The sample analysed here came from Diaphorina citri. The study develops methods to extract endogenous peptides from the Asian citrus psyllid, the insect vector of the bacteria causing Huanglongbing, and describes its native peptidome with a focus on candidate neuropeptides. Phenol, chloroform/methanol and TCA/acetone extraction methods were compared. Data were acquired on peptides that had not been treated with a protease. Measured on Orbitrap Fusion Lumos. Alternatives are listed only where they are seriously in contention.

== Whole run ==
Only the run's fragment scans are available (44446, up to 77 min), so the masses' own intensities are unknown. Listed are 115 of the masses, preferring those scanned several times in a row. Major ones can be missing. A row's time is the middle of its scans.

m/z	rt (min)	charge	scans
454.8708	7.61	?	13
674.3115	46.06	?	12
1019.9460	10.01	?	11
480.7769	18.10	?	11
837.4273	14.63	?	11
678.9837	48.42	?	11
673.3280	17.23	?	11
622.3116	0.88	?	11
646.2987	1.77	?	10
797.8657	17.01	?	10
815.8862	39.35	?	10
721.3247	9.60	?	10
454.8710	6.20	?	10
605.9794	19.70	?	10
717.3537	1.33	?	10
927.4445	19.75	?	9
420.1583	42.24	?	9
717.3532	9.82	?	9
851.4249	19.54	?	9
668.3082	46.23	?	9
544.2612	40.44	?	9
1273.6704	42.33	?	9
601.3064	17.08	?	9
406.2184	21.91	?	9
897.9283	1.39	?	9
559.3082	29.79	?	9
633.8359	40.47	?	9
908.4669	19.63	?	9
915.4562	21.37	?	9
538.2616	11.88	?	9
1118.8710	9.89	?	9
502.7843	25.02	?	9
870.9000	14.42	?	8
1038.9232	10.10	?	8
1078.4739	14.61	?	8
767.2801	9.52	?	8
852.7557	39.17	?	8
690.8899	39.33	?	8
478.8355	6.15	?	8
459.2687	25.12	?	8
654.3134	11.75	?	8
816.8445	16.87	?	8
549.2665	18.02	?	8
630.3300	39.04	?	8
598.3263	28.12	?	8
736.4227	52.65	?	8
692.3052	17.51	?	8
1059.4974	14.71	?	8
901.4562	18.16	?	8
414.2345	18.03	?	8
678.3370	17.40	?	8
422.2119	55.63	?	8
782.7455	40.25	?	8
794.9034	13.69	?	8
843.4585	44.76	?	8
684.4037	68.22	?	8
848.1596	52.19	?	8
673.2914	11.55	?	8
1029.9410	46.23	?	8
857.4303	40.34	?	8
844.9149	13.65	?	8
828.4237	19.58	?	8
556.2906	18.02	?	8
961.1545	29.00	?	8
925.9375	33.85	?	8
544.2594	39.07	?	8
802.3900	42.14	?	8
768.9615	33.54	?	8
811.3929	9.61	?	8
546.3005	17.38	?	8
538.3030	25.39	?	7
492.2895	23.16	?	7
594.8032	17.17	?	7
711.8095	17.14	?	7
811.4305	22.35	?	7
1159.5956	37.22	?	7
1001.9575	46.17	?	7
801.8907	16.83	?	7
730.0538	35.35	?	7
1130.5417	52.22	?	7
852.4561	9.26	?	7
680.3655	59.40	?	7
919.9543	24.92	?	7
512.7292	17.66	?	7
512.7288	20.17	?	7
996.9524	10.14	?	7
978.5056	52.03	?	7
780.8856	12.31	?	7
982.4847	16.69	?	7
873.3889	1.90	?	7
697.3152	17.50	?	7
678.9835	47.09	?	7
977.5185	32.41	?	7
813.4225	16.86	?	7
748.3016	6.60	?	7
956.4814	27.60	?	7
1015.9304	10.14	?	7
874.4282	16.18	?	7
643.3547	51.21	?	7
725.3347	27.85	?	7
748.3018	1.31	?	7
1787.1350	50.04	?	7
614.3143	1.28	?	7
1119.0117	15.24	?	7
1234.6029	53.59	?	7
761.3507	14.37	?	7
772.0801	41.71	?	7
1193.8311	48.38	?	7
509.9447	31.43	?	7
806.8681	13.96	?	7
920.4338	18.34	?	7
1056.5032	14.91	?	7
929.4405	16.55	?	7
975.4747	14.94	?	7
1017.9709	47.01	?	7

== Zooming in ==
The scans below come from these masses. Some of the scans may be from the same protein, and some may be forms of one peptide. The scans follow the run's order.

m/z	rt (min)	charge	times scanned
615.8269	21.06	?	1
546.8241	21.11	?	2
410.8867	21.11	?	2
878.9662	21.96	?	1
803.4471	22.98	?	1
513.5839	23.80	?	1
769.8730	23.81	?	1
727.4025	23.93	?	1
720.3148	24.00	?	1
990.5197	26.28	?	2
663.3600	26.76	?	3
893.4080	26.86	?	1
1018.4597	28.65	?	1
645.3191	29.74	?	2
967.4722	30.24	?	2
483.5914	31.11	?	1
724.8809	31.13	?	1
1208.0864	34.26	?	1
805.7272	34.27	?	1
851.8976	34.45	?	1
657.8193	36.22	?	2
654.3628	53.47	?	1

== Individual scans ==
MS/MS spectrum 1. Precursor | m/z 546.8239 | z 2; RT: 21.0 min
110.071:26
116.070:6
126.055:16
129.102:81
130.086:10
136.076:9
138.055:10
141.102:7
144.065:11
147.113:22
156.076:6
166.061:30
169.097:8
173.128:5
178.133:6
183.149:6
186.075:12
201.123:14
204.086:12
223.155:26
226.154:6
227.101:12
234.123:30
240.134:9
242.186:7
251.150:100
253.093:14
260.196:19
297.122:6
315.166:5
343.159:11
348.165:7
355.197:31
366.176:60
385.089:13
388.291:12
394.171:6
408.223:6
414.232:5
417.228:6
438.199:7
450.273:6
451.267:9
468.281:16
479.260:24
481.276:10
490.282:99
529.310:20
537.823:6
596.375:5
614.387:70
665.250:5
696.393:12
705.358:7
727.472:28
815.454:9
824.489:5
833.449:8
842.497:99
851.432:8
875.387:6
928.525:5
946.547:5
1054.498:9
Potential peptides:
- LHDIPEKLK (prob. 0.98)
Protein: Glutamate dehydrogenase (LOC103518081, A0A3Q0JGF9)
What each peak is:
  110.071 H immonium
  129.102 y1-H2O+
  130.086 y1-NH3+
  147.113 y1+
  223.155 a2+
  227.101 int PE
  240.134 b4++
  242.186 y2-H2O+
  251.150 b2+
  253.093 int HD
  260.196 y2+
  348.165 b3-H2O+
  355.197 int PEK
  366.176 b3+
  388.291 y3+
  408.223 b7-H2O++
  417.228 b7++
  451.267 a4+
  468.281 int IPEK
  479.260 b4+
  481.276 y8-H2O++
  490.282 y8++
  537.823 parent-H2O++
  596.375 y5-H2O+
  614.387 y5+
  705.358 b6+
  727.472 y6+
  824.489 y7-H2O+
  833.449 b7+
  842.497 y7+
  928.525 b8-H2O+

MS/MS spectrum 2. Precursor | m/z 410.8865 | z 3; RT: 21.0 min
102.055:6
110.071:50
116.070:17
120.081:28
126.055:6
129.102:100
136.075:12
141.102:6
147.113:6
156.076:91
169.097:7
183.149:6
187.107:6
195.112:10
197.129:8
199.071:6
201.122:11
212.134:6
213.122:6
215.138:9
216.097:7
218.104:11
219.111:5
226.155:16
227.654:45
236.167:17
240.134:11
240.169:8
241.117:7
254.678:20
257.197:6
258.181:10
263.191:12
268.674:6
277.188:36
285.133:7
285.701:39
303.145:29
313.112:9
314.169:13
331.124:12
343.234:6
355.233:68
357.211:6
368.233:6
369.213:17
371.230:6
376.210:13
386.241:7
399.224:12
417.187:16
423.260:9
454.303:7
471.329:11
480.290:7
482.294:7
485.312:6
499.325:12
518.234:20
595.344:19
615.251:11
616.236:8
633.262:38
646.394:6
Potential peptides:
- KKEIVDTNFH (prob. 0.99)
Protein: Plasminogen activator inhibitor 1 RNA-binding protein (LOC103511418, A0A1S3D683)
What each peak is:
  102.055 E immonium
  110.071 H immonium
  120.081 F immonium
  129.102 b2++
  156.076 y1+
  216.097 int TN
  240.169 b2-NH3+
  257.197 b2+
  285.133 y2-H2O+
  303.145 y2+
  313.112 int DTN-H2O
  331.124 int DTN
  357.211 b6++
  368.233 b3-H2O+
  369.213 b3-NH3+
  371.230 int KEI
  386.241 b3+
  399.224 b7-NH3++
  417.187 y3+
  471.329 a4+
  482.294 b4-NH3+
  499.325 b4+
  518.234 y4+
  615.251 y5-H2O+
  616.236 y5-NH3+
  633.262 y5+

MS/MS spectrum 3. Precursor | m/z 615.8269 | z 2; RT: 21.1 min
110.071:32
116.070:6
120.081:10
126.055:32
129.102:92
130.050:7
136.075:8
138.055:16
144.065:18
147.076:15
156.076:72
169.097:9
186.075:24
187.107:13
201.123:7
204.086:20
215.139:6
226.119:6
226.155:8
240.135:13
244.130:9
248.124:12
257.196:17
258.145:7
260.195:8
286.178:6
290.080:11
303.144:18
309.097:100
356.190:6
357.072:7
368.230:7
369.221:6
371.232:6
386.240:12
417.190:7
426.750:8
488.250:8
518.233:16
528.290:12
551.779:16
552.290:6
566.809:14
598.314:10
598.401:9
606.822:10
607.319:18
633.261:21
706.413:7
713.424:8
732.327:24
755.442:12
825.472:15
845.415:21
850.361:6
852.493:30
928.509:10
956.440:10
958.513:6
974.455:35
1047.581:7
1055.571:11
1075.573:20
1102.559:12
Same neutral mass as scan 2, in a different charge state and at about the same time. Recurring here: scan 2's b2+, b3+, y1+, y2+, y3+, y4+ and y5+.
Potential peptides:
- KKEIVDTNFH (prob. 0.99)
Protein: Plasminogen activator inhibitor 1 RNA-binding protein (LOC103511418, A0A1S3D683)
What each peak is:
  110.071 H immonium
  120.081 F immonium
  156.076 y1+
  257.196 b2+
  303.144 y2+
  368.230 b3-H2O+
  386.240 b3+
  417.190 y3+
  518.233 y4+
  551.779 y9++
  598.401 b5+
  606.822 parent-H2O++
  607.319 parent-NH3++
  633.261 y5+
  713.424 b6+
  732.327 y6+
  845.415 y7+
  928.509 b8+
  956.440 y8-H2O+
  974.455 y8+
  1047.581 a9+
  1075.573 b9+
  1102.559 y9+

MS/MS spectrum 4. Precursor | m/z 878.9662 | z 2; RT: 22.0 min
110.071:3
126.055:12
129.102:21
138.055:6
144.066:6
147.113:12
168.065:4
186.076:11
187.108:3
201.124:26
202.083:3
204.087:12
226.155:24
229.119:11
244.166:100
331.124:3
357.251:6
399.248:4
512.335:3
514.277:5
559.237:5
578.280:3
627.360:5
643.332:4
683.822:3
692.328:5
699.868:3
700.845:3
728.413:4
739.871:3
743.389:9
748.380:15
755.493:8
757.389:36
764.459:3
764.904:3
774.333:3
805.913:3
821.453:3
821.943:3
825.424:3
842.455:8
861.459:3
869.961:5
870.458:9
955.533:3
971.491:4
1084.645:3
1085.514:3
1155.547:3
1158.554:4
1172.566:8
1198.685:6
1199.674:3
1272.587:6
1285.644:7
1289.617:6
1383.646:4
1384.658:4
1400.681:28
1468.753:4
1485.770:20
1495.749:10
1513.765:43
Potential peptides:
- DISNENTIDRNKIPK (prob. 0.99)
Protein: Uncharacterized protein PF11_0213-like (LOC103509222, A0A3Q0IT24)
What each peak is:
  129.102 y1-H2O+
  147.113 y1+
  201.124 a2+
  202.083 int SN
  226.155 y2-H2O+
  229.119 b2+
  244.166 y2+
  331.124 int SNE
  357.251 y3+
  399.248 int RNK
  512.335 int RNKI
  514.277 int DRNK
  559.237 b5+
  692.328 b12-NH3++
  700.845 b12++
  748.380 b13-H2O++
  755.493 y6+
  757.389 b13++
  764.904 y13++
  774.333 b7+
  805.913 b14++
  821.453 y14++
  869.961 parent-H2O++
  870.458 parent-NH3++
  1084.645 y9+
  1158.554 b10+
  1198.685 y10+
  1272.587 b11+
  1383.646 b12-NH3+
  1384.658 b12-NH3+ 13C
  1400.681 b12+
  1485.770 a13+
  1495.749 b13-H2O+
  1513.765 b13+

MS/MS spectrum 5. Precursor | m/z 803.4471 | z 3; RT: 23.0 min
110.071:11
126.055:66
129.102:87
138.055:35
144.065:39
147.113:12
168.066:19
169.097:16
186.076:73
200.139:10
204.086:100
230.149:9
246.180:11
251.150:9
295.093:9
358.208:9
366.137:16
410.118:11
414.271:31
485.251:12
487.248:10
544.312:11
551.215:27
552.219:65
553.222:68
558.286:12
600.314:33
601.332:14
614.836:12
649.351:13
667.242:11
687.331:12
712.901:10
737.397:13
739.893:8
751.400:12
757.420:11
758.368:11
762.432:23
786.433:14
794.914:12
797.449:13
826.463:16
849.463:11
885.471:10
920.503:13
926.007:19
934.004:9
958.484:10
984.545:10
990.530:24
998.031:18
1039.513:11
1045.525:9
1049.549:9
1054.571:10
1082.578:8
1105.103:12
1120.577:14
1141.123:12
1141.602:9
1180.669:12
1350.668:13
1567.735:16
Potential peptides:
- KATKEGAGERSIPVVQTNQPAVK (prob. 0.99)
Protein: Alpha-crystallin A chain-like (LOC103512951, A0A1S3D7B6)
What each peak is:
  129.102 y1-H2O+
  147.113 y1+
  200.139 b2+
  246.180 y2+
  414.271 y4+
  558.286 b11++
  614.836 b12++
  712.901 b14++
  757.420 y7+
  762.432 b15++
  797.449 parent-H2O+++
  826.463 b16++
  885.471 y8+
  926.007 y18++
  934.004 b18++
  984.545 y9+
  990.530 y19++
  998.031 b19++
  1054.571 y20++
  1105.103 y21++
  1180.669 y11+

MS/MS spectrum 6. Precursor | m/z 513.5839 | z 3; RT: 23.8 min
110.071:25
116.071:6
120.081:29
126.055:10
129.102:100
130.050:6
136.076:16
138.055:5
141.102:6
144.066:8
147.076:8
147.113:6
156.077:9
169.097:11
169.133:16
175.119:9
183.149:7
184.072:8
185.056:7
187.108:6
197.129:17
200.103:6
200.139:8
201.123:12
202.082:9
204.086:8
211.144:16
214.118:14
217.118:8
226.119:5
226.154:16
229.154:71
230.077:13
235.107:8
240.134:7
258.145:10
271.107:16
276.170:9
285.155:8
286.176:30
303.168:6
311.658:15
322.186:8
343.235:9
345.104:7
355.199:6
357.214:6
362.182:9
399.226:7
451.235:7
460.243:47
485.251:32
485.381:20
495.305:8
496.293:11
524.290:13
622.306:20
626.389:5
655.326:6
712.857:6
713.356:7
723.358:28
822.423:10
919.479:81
Potential peptides:
- NDDFKPVTHYFR (prob. 0.99)
Protein: hydroxyacylglutathione hydrolase (LOC103512238, A0A3Q0J3M7)
What each peak is:
  110.071 H immonium
  120.081 F immonium
  136.076 Y immonium
  169.133 int PV-CO
  175.119 y1+
  197.129 int PV
  201.123 int VT
  202.082 a2+
  226.154 int KP
  230.077 b2+
  276.170 int FK
  311.658 y4++
  322.186 y2+
  345.104 b3+
  362.182 y5++
  451.235 y7-H2O++
  460.243 y7++
  485.251 y3+
  524.290 y8++
  622.306 y4+
  712.857 y11++
  713.356 y11++ 13C
  723.358 y5+
  822.423 y6+
  919.479 y7+

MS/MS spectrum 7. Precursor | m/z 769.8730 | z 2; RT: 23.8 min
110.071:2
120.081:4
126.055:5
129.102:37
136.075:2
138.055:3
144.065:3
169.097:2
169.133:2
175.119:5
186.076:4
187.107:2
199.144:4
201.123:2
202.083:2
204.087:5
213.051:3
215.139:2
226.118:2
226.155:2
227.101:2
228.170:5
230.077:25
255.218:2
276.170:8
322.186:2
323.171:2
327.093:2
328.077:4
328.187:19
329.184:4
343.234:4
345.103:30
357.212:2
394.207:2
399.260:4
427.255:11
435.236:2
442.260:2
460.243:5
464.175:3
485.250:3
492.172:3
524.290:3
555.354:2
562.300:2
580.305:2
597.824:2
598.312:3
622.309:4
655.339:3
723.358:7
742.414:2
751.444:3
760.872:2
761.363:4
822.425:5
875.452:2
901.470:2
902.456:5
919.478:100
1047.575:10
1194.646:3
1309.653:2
Same neutral mass as scan 6, in a different charge state and at about the same time. Recurring here: that scan's y2+, y3+, y4+, y5+, y6+, y7+, y7++ and y8++.
Potential peptides:
- NDDFKPVTHYFR (prob. 0.99)
Protein: hydroxyacylglutathione hydrolase (LOC103512238, A0A3Q0J3M7)
What each peak is:
  110.071 H immonium
  120.081 F immonium
  136.075 Y immonium
  175.119 y1+
  201.123 int VT
  202.083 a2+
  213.051 b2-NH3+
  226.155 int KP
  230.077 b2+
  276.170 int FK
  322.186 y2+
  327.093 b3-H2O+
  328.077 b3-NH3+
  345.103 b3+
  435.236 int PVTH
  460.243 y7++
  464.175 a4+
  485.250 y3+
  492.172 b4+
  524.290 y8++
  597.824 y9++
  622.309 y4+
  655.339 y10++
  723.358 y5+
  760.872 parent-H2O++
  761.363 parent-NH3++
  822.425 y6+
  901.470 y7-H2O+
  902.456 y7-NH3+
  919.478 y7+
  1047.575 y8+
  1194.646 y9+

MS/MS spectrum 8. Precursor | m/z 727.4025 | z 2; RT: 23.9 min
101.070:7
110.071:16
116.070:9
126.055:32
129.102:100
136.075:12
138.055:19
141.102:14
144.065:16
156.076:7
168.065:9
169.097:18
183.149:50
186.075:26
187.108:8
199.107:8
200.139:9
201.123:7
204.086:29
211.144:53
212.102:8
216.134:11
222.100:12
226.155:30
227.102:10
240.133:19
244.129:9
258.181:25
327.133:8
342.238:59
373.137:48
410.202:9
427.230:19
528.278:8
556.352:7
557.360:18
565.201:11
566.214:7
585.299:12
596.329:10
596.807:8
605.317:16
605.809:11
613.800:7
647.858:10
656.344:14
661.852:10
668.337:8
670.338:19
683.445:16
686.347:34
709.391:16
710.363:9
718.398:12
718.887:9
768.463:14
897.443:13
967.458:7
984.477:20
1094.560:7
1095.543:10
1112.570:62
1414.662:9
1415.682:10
Potential peptides:
- KAAGQETPNSKPIL (prob. 0.99)
Protein: Heat shock protein 83 (LOC103514323, A0A1S3D9T9)
What each peak is:
  101.070 Q immonium
  200.139 b2+
  342.238 y3+
  427.230 int PNSK
  557.360 y5+
  585.299 b6+
  596.807 b12-NH3++
  605.317 b12++
  661.852 b13++
  668.337 b7-H2O+
  686.347 b7+
  718.398 parent-H2O++
  718.887 parent-NH3++
  768.463 y7+
  897.443 b9+
  984.477 b10+
  1094.560 b11-H2O+
  1095.543 b11-NH3+
  1112.570 b11+

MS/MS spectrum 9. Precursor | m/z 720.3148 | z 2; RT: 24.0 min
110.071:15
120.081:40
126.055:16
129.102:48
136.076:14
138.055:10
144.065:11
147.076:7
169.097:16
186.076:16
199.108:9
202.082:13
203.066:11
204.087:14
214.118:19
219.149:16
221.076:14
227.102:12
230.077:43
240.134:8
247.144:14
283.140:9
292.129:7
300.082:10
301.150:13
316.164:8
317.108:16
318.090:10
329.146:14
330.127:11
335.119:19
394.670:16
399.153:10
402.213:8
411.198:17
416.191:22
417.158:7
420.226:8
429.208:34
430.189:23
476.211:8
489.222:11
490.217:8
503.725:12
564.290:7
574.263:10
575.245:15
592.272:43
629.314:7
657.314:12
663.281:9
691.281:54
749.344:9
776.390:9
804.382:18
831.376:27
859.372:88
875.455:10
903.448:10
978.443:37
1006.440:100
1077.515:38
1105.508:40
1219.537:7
Potential peptides:
- SDMRSNPAFVNDS (prob. 0.99)
Protein: Scavenger receptor class B member 1 (LOC103524314, A0A3Q0JPK7)
What each peak is:
  120.081 F immonium
  203.066 b2+
  221.076 y2+
  283.140 int NPA
  316.164 int PAF
  317.108 y3-H2O+
  318.090 y3-NH3+
  329.146 int VND
  335.119 y3+
  394.670 b7++
  417.158 y4-NH3+
  430.189 b8++
  476.211 int FVND
  489.222 int MRSN
  503.725 b9++
  691.281 b6+
  749.344 y7+
  831.376 a8+
  859.372 b8+
  978.443 a9+
  1006.440 b9+
  1077.515 a10+
  1105.508 b10+

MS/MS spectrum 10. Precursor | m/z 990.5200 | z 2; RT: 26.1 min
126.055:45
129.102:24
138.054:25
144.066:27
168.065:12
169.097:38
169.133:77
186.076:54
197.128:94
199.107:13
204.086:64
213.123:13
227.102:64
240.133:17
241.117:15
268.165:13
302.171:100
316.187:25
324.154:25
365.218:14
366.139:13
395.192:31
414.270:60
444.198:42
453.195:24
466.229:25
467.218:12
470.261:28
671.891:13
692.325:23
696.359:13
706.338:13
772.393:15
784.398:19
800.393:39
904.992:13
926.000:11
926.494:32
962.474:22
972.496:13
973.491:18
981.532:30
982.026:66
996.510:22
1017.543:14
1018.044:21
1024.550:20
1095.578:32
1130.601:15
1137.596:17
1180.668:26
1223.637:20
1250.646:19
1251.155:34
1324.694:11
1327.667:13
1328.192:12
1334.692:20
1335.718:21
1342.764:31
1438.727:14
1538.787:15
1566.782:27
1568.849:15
Relative to scan 5, the neutral mass is about 428.29 Da lighter. Recurring here: scan 5's y4+, y11+ and y18++.
Potential peptides:
- EGAGERSIPVVQTNQPAVK (prob. 0.90)
Protein: Alpha-crystallin A chain-like (LOC103512951, A0A1S3D7B6)
What each peak is:
  129.102 y1-H2O+
  268.165 int PAV
  414.270 y4+
  772.393 a8+
  800.393 b8+
  926.000 y18++
  996.510 b10+
  1095.578 b11+
  1180.668 y11+
  1223.637 b12+
  1324.694 b13+
  1438.727 b14+
  1538.787 a15+
  1566.782 b15+

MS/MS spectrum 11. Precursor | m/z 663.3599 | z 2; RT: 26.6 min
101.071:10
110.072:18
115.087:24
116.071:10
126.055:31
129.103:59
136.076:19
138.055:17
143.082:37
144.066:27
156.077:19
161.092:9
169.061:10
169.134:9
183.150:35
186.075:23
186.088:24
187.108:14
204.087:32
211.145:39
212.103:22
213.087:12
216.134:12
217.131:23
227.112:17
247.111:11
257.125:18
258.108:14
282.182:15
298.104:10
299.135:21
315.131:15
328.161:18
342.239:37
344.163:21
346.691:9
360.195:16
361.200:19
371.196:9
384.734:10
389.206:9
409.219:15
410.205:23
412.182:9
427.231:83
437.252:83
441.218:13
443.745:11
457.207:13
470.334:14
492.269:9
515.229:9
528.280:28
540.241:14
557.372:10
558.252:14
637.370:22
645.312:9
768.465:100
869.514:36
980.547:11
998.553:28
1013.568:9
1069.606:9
Relative to scan 8, the neutral mass is about 128.09 Da lighter. Recurring here: scan 8's y3+, y5+ and y7+. Shifted by that mass: scan 8's b6+ to 457.207 (b5+ here), b7+ to 558.252 (b6+ here).
Potential peptides:
- AAGQETPNSKPIL (prob. 0.99)
Protein: Heat shock protein 83 (LOC103514323, A0A1S3D9T9)
What each peak is:
  101.071 Q immonium
  115.087 a2+
  143.082 b2+
  257.125 int AGQ
  299.135 int PNS
  315.131 int GQE
  328.161 b4+
  342.239 y3+
  384.734 y7++
  427.231 int PNSK
  457.207 b5+
  470.334 y4+
  540.241 b6-H2O+
  557.372 y5+
  558.252 b6+
  637.370 int PNSKPI
  768.465 y7+
  869.514 y8+
  980.547 y9-H2O+
  998.553 y9+

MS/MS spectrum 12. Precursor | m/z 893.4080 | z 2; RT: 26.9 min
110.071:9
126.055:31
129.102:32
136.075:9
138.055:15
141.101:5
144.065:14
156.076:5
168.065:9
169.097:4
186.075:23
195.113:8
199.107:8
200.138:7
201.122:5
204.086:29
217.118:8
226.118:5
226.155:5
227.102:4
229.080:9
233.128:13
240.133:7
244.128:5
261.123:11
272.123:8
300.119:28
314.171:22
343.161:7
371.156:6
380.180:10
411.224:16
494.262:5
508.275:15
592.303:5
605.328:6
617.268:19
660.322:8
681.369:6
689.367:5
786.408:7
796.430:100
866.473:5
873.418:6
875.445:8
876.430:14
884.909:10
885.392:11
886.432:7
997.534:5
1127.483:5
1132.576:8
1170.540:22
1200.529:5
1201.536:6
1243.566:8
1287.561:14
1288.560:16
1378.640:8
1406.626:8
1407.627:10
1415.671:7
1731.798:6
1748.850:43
Potential peptides:
- (+42.01)-ADAAKSSGRPMEYPYT (prob. 0.98)
Protein: Uncharacterized protein LOC103511547 (LOC103511547, A0A1S4EEK5)
What each peak is:
  136.075 Y immonium
  229.080 b2+
  272.123 a3+
  300.119 b3+
  343.161 a4+
  371.156 b4+
  380.180 y3+
  886.432 b9+
  1200.529 y10+
  1201.536 y10+ 13C
  1243.566 b12+
  1287.561 y11+
  1288.560 y11+ 13C
  1378.640 a13+
  1406.626 b13+
  1407.627 b13+ 13C
  1415.671 y12+

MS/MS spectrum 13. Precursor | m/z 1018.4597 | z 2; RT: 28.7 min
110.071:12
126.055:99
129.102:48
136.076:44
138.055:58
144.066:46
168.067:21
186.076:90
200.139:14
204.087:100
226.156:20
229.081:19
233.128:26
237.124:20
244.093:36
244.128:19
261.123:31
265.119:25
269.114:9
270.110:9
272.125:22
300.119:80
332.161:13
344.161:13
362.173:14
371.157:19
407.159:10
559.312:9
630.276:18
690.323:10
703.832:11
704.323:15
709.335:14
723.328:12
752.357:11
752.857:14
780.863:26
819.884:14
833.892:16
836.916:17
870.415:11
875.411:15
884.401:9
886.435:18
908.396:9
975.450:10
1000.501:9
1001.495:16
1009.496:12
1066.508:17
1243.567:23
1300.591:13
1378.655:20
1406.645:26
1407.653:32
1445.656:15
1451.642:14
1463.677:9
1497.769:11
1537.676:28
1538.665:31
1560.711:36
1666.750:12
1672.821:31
Relative to scan 12, this peptide measures about 250.10 Da heavier. The peaks in common include scan 12's b2+, b3+, b4+, b9+, b12+ and b13+. Shifted by that mass: scan 12's y3+ to 630.276 (y5+ here), y11+ to 1537.676 (y13+ here).
Potential peptides:
- (+42.01)-ADAAKSSGRPMEYPYTYS (prob. 0.99)
Protein: Uncharacterized protein LOC103511547 (LOC103511547, A0A1S4EEK5)
What each peak is:
  136.076 Y immonium
  229.081 b2+
  269.114 y2+
  272.125 a3+
  300.119 b3+
  344.161 int PYT-H2O
  362.173 int PYT
  371.157 b4+
  630.276 y5+
  703.832 b13++
  752.357 b14++
  752.857 b14++ 13C
  833.892 b15++
  875.411 b16-H2O++
  884.401 b16++
  886.435 b9+
  1243.567 b12+
  1406.645 b13+
  1407.653 b13+ 13C
  1537.676 y13+
  1666.750 b15+

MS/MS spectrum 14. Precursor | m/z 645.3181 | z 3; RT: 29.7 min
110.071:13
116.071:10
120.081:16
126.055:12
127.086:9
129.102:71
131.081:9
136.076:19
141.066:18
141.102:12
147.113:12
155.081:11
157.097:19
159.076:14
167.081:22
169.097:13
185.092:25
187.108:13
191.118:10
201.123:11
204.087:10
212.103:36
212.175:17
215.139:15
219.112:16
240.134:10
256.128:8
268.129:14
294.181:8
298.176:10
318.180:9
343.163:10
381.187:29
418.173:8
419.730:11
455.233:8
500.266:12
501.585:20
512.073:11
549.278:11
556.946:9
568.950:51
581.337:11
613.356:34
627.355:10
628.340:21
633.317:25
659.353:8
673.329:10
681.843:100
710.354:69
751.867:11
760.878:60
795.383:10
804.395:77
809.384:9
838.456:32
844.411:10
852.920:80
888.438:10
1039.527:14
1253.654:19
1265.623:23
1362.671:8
Potential peptides:
- ASAPSTGPPESNPFRSGFK (prob. 0.99)
Protein: Vesicular acetylcholine transporter (LOC103508622, A0A1S3D026)
What each peak is:
  120.081 F immonium
  127.086 int GP-CO
  129.102 y1-H2O+
  131.081 a2+
  141.066 b2-H2O+
  141.102 int AP-CO
  147.113 y1+
  155.081 int GP
  157.097 int PS-CO
  159.076 b2+
  167.081 int PS-H2O
  169.097 int AP
  185.092 int PS
  212.103 b3-H2O+
  256.128 int SAP
  294.181 y2+
  343.163 int SAPS
  419.730 y7++
  568.950 y16+++
  633.317 y11++
  673.329 y12-NH3++
  681.843 y12++
  710.354 y13++
  751.867 y14-H2O++
  760.878 y14++
  795.383 y15-H2O++
  804.395 y15++
  838.456 y7+
  844.411 y16-NH3++
  852.920 y16++
  888.438 y17++
  1039.527 y9+
  1265.623 y11+
  1362.671 y12+

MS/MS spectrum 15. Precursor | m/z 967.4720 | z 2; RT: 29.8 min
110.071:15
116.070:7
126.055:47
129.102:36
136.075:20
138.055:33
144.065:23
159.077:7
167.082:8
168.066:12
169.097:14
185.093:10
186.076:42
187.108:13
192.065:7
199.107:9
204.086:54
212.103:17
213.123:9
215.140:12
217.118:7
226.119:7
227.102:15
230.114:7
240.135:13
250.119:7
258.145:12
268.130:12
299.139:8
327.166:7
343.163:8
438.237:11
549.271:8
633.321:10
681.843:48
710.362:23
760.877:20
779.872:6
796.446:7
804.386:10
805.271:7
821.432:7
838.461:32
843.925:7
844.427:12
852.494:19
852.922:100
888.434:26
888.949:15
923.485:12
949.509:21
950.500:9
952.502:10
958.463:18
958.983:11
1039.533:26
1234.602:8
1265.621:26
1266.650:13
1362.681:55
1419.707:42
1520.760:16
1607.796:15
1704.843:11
The same neutral mass as scan 14, in a different charge state and at about the same time. Recurring here: scan 14's y11++, y12+, y12++, y13++, y14++, y15++, y16++ and y17++.
Potential peptides:
- ASAPSTGPPESNPFRSGFK (prob. 0.99)
Protein: Vesicular acetylcholine transporter (LOC103508622, A0A1S3D026)
What each peak is:
  129.102 y1-H2O+
  159.077 b2+
  167.082 int PS-H2O
  169.097 int AP
  185.093 int PS
  199.107 int PE-CO
  212.103 b3-H2O+
  227.102 int PE
  230.114 b3+
  327.166 b4+
  343.163 int SAPS
  438.237 y4+
  633.321 y11++
  681.843 y12++
  710.362 y13++
  760.877 y14++
  804.386 y15++
  821.432 y7-NH3+
  838.461 y7+
  843.925 y16-H2O++
  844.427 y16-H2O++ 13C
  852.922 y16++
  888.434 y17++
  952.502 y8+
  958.463 parent-H2O++
  1039.533 y9+
  1265.621 y11+
  1362.681 y12+
  1419.707 y13+
  1520.760 y14+
  1607.796 y15+
  1704.843 y16+

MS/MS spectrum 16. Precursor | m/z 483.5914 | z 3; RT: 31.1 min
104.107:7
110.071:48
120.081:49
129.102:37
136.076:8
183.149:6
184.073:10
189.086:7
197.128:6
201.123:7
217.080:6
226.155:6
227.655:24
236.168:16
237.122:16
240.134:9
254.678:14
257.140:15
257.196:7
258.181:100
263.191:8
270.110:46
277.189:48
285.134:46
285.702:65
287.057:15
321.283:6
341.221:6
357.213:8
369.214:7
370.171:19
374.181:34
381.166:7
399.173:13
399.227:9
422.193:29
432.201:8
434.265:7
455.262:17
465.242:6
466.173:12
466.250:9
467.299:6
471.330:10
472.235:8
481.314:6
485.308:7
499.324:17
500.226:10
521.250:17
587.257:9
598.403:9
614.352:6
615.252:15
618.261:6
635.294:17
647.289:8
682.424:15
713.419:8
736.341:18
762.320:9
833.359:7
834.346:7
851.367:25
Compared with scan 3, the neutral mass is about 218.11 Da heavier. Shared peaks include scan 3's b2+ and b6+. Moved by the same mass: that scan's y1+ to 374.181 (y3+ here), y2+ to 521.250 (y4+ here), y3+ to 635.294 (y5+ here), y4+ to 736.341 (y6+ here), y5+ to 851.367 (y7+ here).
Potential peptides:
- KKEIVDTNFHFA (prob. 0.99)
Protein: Plasminogen activator inhibitor 1 RNA-binding protein (LOC103511418, A0A1S3D683)
What each peak is:
  110.071 H immonium
  120.081 F immonium
  129.102 b2++
  237.122 y2+
  257.196 b2+
  357.213 b6++
  369.214 b3-NH3+
  374.181 y3+
  399.227 b7-NH3++
  432.201 int FHF
  471.330 a4+
  481.314 b4-H2O+
  499.324 b4+
  500.226 int TNFH
  521.250 y4+
  618.261 y5-NH3+
  635.294 y5+
  713.419 b6+
  736.341 y6+
  833.359 y7-H2O+
  834.346 y7-NH3+
  851.367 y7+

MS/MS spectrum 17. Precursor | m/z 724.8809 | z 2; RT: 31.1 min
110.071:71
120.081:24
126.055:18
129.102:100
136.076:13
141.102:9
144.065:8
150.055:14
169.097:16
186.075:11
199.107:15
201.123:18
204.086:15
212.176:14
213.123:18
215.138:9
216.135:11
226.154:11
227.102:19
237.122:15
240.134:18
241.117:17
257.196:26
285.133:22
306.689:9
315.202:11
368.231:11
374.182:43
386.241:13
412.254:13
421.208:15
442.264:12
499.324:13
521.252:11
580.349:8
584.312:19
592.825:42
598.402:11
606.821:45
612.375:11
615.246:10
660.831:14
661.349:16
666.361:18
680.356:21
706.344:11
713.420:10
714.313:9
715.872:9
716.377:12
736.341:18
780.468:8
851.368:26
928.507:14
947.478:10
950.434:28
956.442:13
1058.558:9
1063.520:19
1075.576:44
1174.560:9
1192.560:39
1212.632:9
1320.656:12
Same neutral mass as scan 16, in a different charge state and at about the same time. Recurring here: that scan's b2+, b4+, b6+, y2+, y3+, y4+, y6+ and y7+.
Potential peptides:
- KKEIVDTNFHFA (prob. 0.99)
Protein: Plasminogen activator inhibitor 1 RNA-binding protein (LOC103511418, A0A1S3D683)
What each peak is:
  110.071 H immonium
  120.081 F immonium
  237.122 y2+
  257.196 b2+
  285.133 int FH
  368.231 b3-H2O+
  374.182 y3+
  386.241 b3+
  499.324 b4+
  521.252 y4+
  606.821 b10++
  660.831 y11++
  680.356 b11++
  713.420 b6+
  715.872 parent-H2O++
  716.377 parent-H2O++ 13C
  736.341 y6+
  851.368 y7+
  928.507 b8+
  950.434 y8+
  1058.558 b9-NH3+
  1063.520 y9+
  1075.576 b9+
  1174.560 y10-H2O+
  1192.560 y10+
  1212.632 b10+
  1320.656 y11+

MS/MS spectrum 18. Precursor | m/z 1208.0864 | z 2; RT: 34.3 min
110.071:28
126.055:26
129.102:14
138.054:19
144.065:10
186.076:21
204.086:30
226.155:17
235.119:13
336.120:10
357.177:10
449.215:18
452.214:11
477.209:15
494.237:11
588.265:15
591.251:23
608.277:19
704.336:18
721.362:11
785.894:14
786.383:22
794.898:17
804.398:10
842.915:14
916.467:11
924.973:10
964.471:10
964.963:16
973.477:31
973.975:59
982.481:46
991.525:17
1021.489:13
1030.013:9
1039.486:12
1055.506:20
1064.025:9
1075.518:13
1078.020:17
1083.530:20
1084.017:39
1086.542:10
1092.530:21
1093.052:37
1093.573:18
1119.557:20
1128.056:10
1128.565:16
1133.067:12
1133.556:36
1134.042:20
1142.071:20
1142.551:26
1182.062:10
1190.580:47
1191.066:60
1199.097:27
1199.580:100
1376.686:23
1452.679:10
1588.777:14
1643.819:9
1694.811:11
Potential peptides:
- QDLHNINKARGEPDIFDYGVN (prob. 0.99)
Protein: Uncharacterized protein LOC103508016 (LOC103508016, A0A1S3CZ45)
What each peak is:
  110.071 H immonium
  336.120 int DYG
  357.177 b3+
  452.214 y4+
  477.209 b4-NH3+
  494.237 b4+
  588.265 int PDIFD
  591.251 b5-NH3+
  608.277 b5+
  704.336 b6-NH3+
  721.362 b6+
  785.894 b14-H2O++
  786.383 b14-NH3++
  794.898 b14++
  842.915 b15-NH3++
  916.467 b16-NH3++
  924.973 b16++
  973.477 b17-H2O++
  973.975 b17-NH3++
  982.481 b17++
  1021.489 y18-NH3++
  1030.013 y18++
  1039.486 y9+
  1055.506 b18-NH3++
  1064.025 b18++
  1078.020 y19-NH3++
  1083.530 b19-H2O++
  1084.017 b19-NH3++
  1086.542 y19++
  1092.530 b19++
  1133.067 b20-H2O++
  1133.556 b20-NH3++
  1142.071 b20++
  1199.097 parent-H2O++
  1199.580 parent-NH3++
  1376.686 b12+
  1452.679 y13+
  1588.777 b14+
  1694.811 y15+

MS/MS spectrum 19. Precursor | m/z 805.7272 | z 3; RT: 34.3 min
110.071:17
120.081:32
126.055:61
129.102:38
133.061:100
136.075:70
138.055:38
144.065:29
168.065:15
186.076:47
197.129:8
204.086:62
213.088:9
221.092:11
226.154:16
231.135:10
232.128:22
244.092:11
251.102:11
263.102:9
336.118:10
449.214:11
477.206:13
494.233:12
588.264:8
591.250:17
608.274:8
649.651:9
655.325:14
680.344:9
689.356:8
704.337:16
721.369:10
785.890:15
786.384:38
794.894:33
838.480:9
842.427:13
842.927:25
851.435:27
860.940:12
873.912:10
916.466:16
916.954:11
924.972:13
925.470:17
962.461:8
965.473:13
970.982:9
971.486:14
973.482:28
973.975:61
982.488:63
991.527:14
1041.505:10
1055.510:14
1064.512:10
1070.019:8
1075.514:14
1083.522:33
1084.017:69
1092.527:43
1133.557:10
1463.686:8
The same neutral mass as scan 18, in a different charge state and at about the same time. Recurring here: that scan's b4+, b5+, b6+, b14++, b16++, b17++ and b19++.
Potential peptides:
- QDLHNINKARGEPDIFDYGVN (prob. 0.99)
Protein: Uncharacterized protein LOC103508016 (LOC103508016, A0A1S3CZ45)
What each peak is:
  110.071 H immonium
  120.081 F immonium
  133.061 y1+
  136.075 Y immonium
  213.088 int PD
  221.092 int YG
  232.128 y2+
  244.092 b2+
  263.102 int FD
  336.118 int DYG
  477.206 b4-NH3+
  494.233 b4+
  588.264 int PDIFD
  591.250 b5-NH3+
  608.274 b5+
  680.344 b12-NH3++
  704.337 b6-NH3+
  721.369 b6+
  785.890 b14-H2O++
  786.384 b14-NH3++
  794.894 b14++
  842.427 b15-H2O++
  842.927 b15-NH3++
  851.435 b15++
  916.466 b16-NH3++
  924.972 b16++
  925.470 b16++ 13C
  973.482 b17-H2O++
  973.975 b17-NH3++
  982.488 b17++
  1055.510 b18-NH3++
  1083.522 b19-H2O++
  1084.017 b19-NH3++
  1092.527 b19++
  1133.557 b20-NH3++

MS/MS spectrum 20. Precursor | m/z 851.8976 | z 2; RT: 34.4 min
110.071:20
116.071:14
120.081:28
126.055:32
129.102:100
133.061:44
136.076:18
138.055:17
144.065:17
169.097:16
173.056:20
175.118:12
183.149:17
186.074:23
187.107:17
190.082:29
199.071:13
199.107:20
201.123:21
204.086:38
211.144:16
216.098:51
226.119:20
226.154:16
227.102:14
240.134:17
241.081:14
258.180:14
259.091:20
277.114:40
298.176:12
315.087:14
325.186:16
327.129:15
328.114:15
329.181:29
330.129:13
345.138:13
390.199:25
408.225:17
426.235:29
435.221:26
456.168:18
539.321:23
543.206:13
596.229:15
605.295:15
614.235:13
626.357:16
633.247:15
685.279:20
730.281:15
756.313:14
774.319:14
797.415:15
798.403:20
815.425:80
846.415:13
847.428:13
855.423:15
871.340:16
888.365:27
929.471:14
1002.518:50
Potential peptides:
- EESQSAAANPLSQLSGN (prob. 0.99)
Protein: Uncharacterized protein LOC108252840 (LOC108252840, A0A1S4EFY8)
What each peak is:
  133.061 y1+
  173.056 y2-NH3+
  190.082 y2+
  241.081 b2-H2O+
  259.091 b2+
  277.114 y3+
  298.176 int PLS
  325.186 int NPL
  327.129 int ESQ-H2O
  328.114 b3-H2O+
  329.181 int LSQ
  345.138 int ESQ
  390.199 y4+
  426.235 int PLSQ
  456.168 b4-H2O+
  539.321 int PLSQL
  543.206 b5-H2O+
  605.295 y6+
  614.235 b6-H2O+
  685.279 b7-H2O+
  756.313 b8-H2O+
  774.319 b8+
  797.415 y8-H2O+
  798.403 y8-NH3+
  815.425 y8+
  871.340 b9-NH3+
  888.365 b9+
  929.471 y9+

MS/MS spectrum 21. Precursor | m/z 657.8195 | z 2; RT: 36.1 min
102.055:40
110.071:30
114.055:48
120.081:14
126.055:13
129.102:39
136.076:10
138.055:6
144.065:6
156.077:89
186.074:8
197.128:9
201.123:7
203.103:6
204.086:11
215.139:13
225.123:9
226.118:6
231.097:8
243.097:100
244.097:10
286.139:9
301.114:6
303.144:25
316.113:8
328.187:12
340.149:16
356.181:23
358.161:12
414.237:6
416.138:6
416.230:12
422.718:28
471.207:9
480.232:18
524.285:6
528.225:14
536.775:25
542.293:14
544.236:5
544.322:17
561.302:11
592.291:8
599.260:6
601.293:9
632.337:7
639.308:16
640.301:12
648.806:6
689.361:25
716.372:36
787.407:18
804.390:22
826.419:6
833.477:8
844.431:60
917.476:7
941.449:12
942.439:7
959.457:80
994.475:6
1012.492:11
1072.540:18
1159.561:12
Potential peptides:
- (+42.01)-AELDGAGDKLFH (prob. 0.99)
Protein: alpha-glucosidase (LOC103512673, A0A3Q0J085)
What each peak is:
  102.055 E immonium
  110.071 H immonium
  114.055 b1+
  120.081 F immonium
  156.077 y1+
  243.097 b2+
  286.139 int LDG
  301.114 int DGAG
  303.144 y2+
  328.187 a3+
  340.149 int ELD-H2O
  356.181 b3+
  358.161 int ELD
  416.230 y3+
  422.718 y8++
  471.207 b4+
  480.232 y9++
  528.225 b5+
  536.775 y10++
  544.322 y4+
  592.291 y11-H2O++
  599.260 b6+
  601.293 y11++
  716.372 y6+
  787.407 y7+
  826.419 y8-H2O+
  844.431 y8+
  941.449 y9-H2O+
  959.457 y9+
  994.475 b10-H2O+
  1012.492 b10+
  1072.540 y10+
  1159.561 b11+

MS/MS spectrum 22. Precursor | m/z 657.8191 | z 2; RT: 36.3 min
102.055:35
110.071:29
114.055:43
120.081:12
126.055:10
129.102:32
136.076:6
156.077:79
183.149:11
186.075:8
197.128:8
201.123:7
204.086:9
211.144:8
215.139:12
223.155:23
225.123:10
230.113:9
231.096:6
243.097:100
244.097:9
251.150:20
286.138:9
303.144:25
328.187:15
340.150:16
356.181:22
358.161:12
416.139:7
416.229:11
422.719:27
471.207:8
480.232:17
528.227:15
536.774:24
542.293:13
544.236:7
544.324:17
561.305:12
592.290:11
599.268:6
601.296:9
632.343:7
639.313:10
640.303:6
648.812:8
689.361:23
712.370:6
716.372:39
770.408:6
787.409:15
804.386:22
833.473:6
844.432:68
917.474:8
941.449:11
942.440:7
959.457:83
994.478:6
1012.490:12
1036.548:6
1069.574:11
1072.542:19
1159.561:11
The same precursor as scan 21 and at about the same time. The peaks in common include that scan's y7+, y8+, y8++, y9+, y9++, y10+, y10++ and y11++.
Potential peptides:
- (+42.01)-AELDGAGDKLFH (prob. 0.99)
Protein: alpha-glucosidase (LOC103512673, A0A3Q0J085)
What each peak is:
  102.055 E immonium
  110.071 H immonium
  114.055 b1+
  120.081 F immonium
  156.077 y1+
  243.097 b2+
  286.138 int LDG
  303.144 y2+
  328.187 a3+
  340.150 int ELD-H2O
  356.181 b3+
  358.161 int ELD
  416.229 y3+
  422.719 y8++
  471.207 b4+
  480.232 y9++
  528.227 b5+
  536.774 y10++
  544.324 y4+
  592.290 y11-H2O++
  599.268 b6+
  601.296 y11++
  648.812 parent-H2O++
  716.372 y6+
  787.409 y7+
  844.432 y8+
  941.449 y9-H2O+
  959.457 y9+
  994.478 b10-H2O+
  1012.490 b10+
  1072.542 y10+
  1159.561 b11+

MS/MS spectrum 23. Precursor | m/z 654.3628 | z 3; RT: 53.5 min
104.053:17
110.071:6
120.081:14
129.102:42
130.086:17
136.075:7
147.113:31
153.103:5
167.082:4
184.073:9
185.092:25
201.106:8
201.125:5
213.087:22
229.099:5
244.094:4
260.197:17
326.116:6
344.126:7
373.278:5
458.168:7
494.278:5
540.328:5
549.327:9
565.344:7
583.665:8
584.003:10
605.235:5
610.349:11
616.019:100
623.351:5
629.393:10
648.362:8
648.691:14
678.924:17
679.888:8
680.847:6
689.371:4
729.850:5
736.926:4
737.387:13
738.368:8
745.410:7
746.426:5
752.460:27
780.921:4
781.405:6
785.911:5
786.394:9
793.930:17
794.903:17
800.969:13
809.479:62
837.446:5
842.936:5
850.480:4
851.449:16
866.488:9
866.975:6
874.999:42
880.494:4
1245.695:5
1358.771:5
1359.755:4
Potential peptides:
- DPMNFVKRLNEMLLIK (prob. 0.99)
Protein: Heat shock protein 83 (LOC103514323, A0A1S3D9T9)
What each peak is:
  104.053 M immonium
  120.081 F immonium
  129.102 y1-H2O+
  130.086 y1-NH3+
  147.113 y1+
  185.092 a2+
  201.106 int PM-CO
  213.087 b2+
  229.099 int PM
  244.094 int NE
  260.197 y2+
  326.116 b3-H2O+
  344.126 b3+
  373.278 y3+
  458.168 b4+
  565.344 y9++
  583.665 y14+++
  584.003 y14+++ 13C
  605.235 b5+
  616.019 y15+++
  629.393 y10++
  648.362 parent-H2O+++
  648.691 parent-NH3+++
  678.924 y11++
  729.850 b12-NH3++
  738.368 b12++
  752.460 y12++
  785.911 b13-H2O++
  786.394 b13-NH3++
  794.903 b13++
  800.969 y13-NH3++
  809.479 y13++
  842.936 b14-NH3++
  851.449 b14++
  866.488 y14-NH3++
  874.999 y14++

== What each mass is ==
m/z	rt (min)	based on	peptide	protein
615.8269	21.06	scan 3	KKEIVDTNFH	Plasminogen activator inhibitor 1 RNA-binding protein (A0A1S3D683)
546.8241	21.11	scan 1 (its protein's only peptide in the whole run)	LHDIPEKLK	Glutamate dehydrogenase (A0A3Q0JGF9) (rests on one peptide)
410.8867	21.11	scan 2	KKEIVDTNFH	Plasminogen activator inhibitor 1 RNA-binding protein (A0A1S3D683)
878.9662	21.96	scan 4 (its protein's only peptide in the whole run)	DISNENTIDRNKIPK	Uncharacterized protein PF11_0213-like (A0A3Q0IT24) (rests on one peptide)
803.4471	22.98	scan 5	KATKEGAGERSIPVVQTNQPAVK	Alpha-crystallin A chain-like (A0A1S3D7B6)
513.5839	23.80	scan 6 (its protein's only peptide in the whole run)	NDDFKPVTHYFR	hydroxyacylglutathione hydrolase (A0A3Q0J3M7) (rests on one peptide)
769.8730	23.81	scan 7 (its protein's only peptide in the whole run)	NDDFKPVTHYFR	hydroxyacylglutathione hydrolase (A0A3Q0J3M7) (rests on one peptide)
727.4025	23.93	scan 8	KAAGQETPNSKPIL	Heat shock protein 83 (A0A1S3D9T9)
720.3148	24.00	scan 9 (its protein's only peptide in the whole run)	SDMRSNPAFVNDS	Scavenger receptor class B member 1 (A0A3Q0JPK7) (rests on one peptide)
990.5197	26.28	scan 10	EGAGERSIPVVQTNQPAVK	Alpha-crystallin A chain-like (A0A1S3D7B6)
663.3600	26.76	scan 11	AAGQETPNSKPIL	Heat shock protein 83 (A0A1S3D9T9)
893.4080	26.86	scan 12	(+42.01)-ADAAKSSGRPMEYPYT	Uncharacterized protein LOC103511547 (A0A1S4EEK5)
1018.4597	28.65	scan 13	(+42.01)-ADAAKSSGRPMEYPYTYS	Uncharacterized protein LOC103511547 (A0A1S4EEK5)
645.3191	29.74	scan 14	ASAPSTGPPESNPFRSGFK	Vesicular acetylcholine transporter (A0A1S3D026)
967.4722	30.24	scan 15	ASAPSTGPPESNPFRSGFK	Vesicular acetylcholine transporter (A0A1S3D026)
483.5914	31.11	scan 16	KKEIVDTNFHFA	Plasminogen activator inhibitor 1 RNA-binding protein (A0A1S3D683)
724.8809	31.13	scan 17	KKEIVDTNFHFA	Plasminogen activator inhibitor 1 RNA-binding protein (A0A1S3D683)
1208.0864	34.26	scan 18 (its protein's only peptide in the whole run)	QDLHNINKARGEPDIFDYGVN	Uncharacterized protein LOC103508016 (A0A1S3CZ45) (rests on one peptide)
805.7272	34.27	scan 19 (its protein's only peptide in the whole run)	QDLHNINKARGEPDIFDYGVN	Uncharacterized protein LOC103508016 (A0A1S3CZ45) (rests on one peptide)
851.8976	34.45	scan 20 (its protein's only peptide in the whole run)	EESQSAAANPLSQLSGN	Uncharacterized protein LOC108252840 (A0A1S4EFY8) (rests on one peptide)
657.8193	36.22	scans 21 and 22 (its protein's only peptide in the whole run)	(+42.01)-AELDGAGDKLFH	alpha-glucosidase (A0A3Q0J085) (rests on one peptide)
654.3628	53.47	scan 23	DPMNFVKRLNEMLLIK	Heat shock protein 83 (A0A1S3D9T9)

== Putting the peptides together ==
- Scans 2, 3, 16 and 17: 2 peptides of Plasminogen activator inhibitor 1 RNA-binding protein (LOC103511418, A0A1S3D683). These scans cover residues 188-199 of its 245 residues.
- Scans 5 and 10: 2 peptides of Alpha-crystallin A chain-like (LOC103512951, A0A1S3D7B6). These scans cover residues 150-172 of its 189 residues.
- Scans 8, 11 and 23: 3 peptides of Heat shock protein 83 (LOC103514323, A0A1S3D9T9). These scans cover residues 574-587 and 627-642 of its 642 residues.
- Scans 12 and 13: 2 peptides of Uncharacterized protein LOC103511547 (LOC103511547, A0A1S4EEK5). These scans cover residues 2-19 of its 81 residues.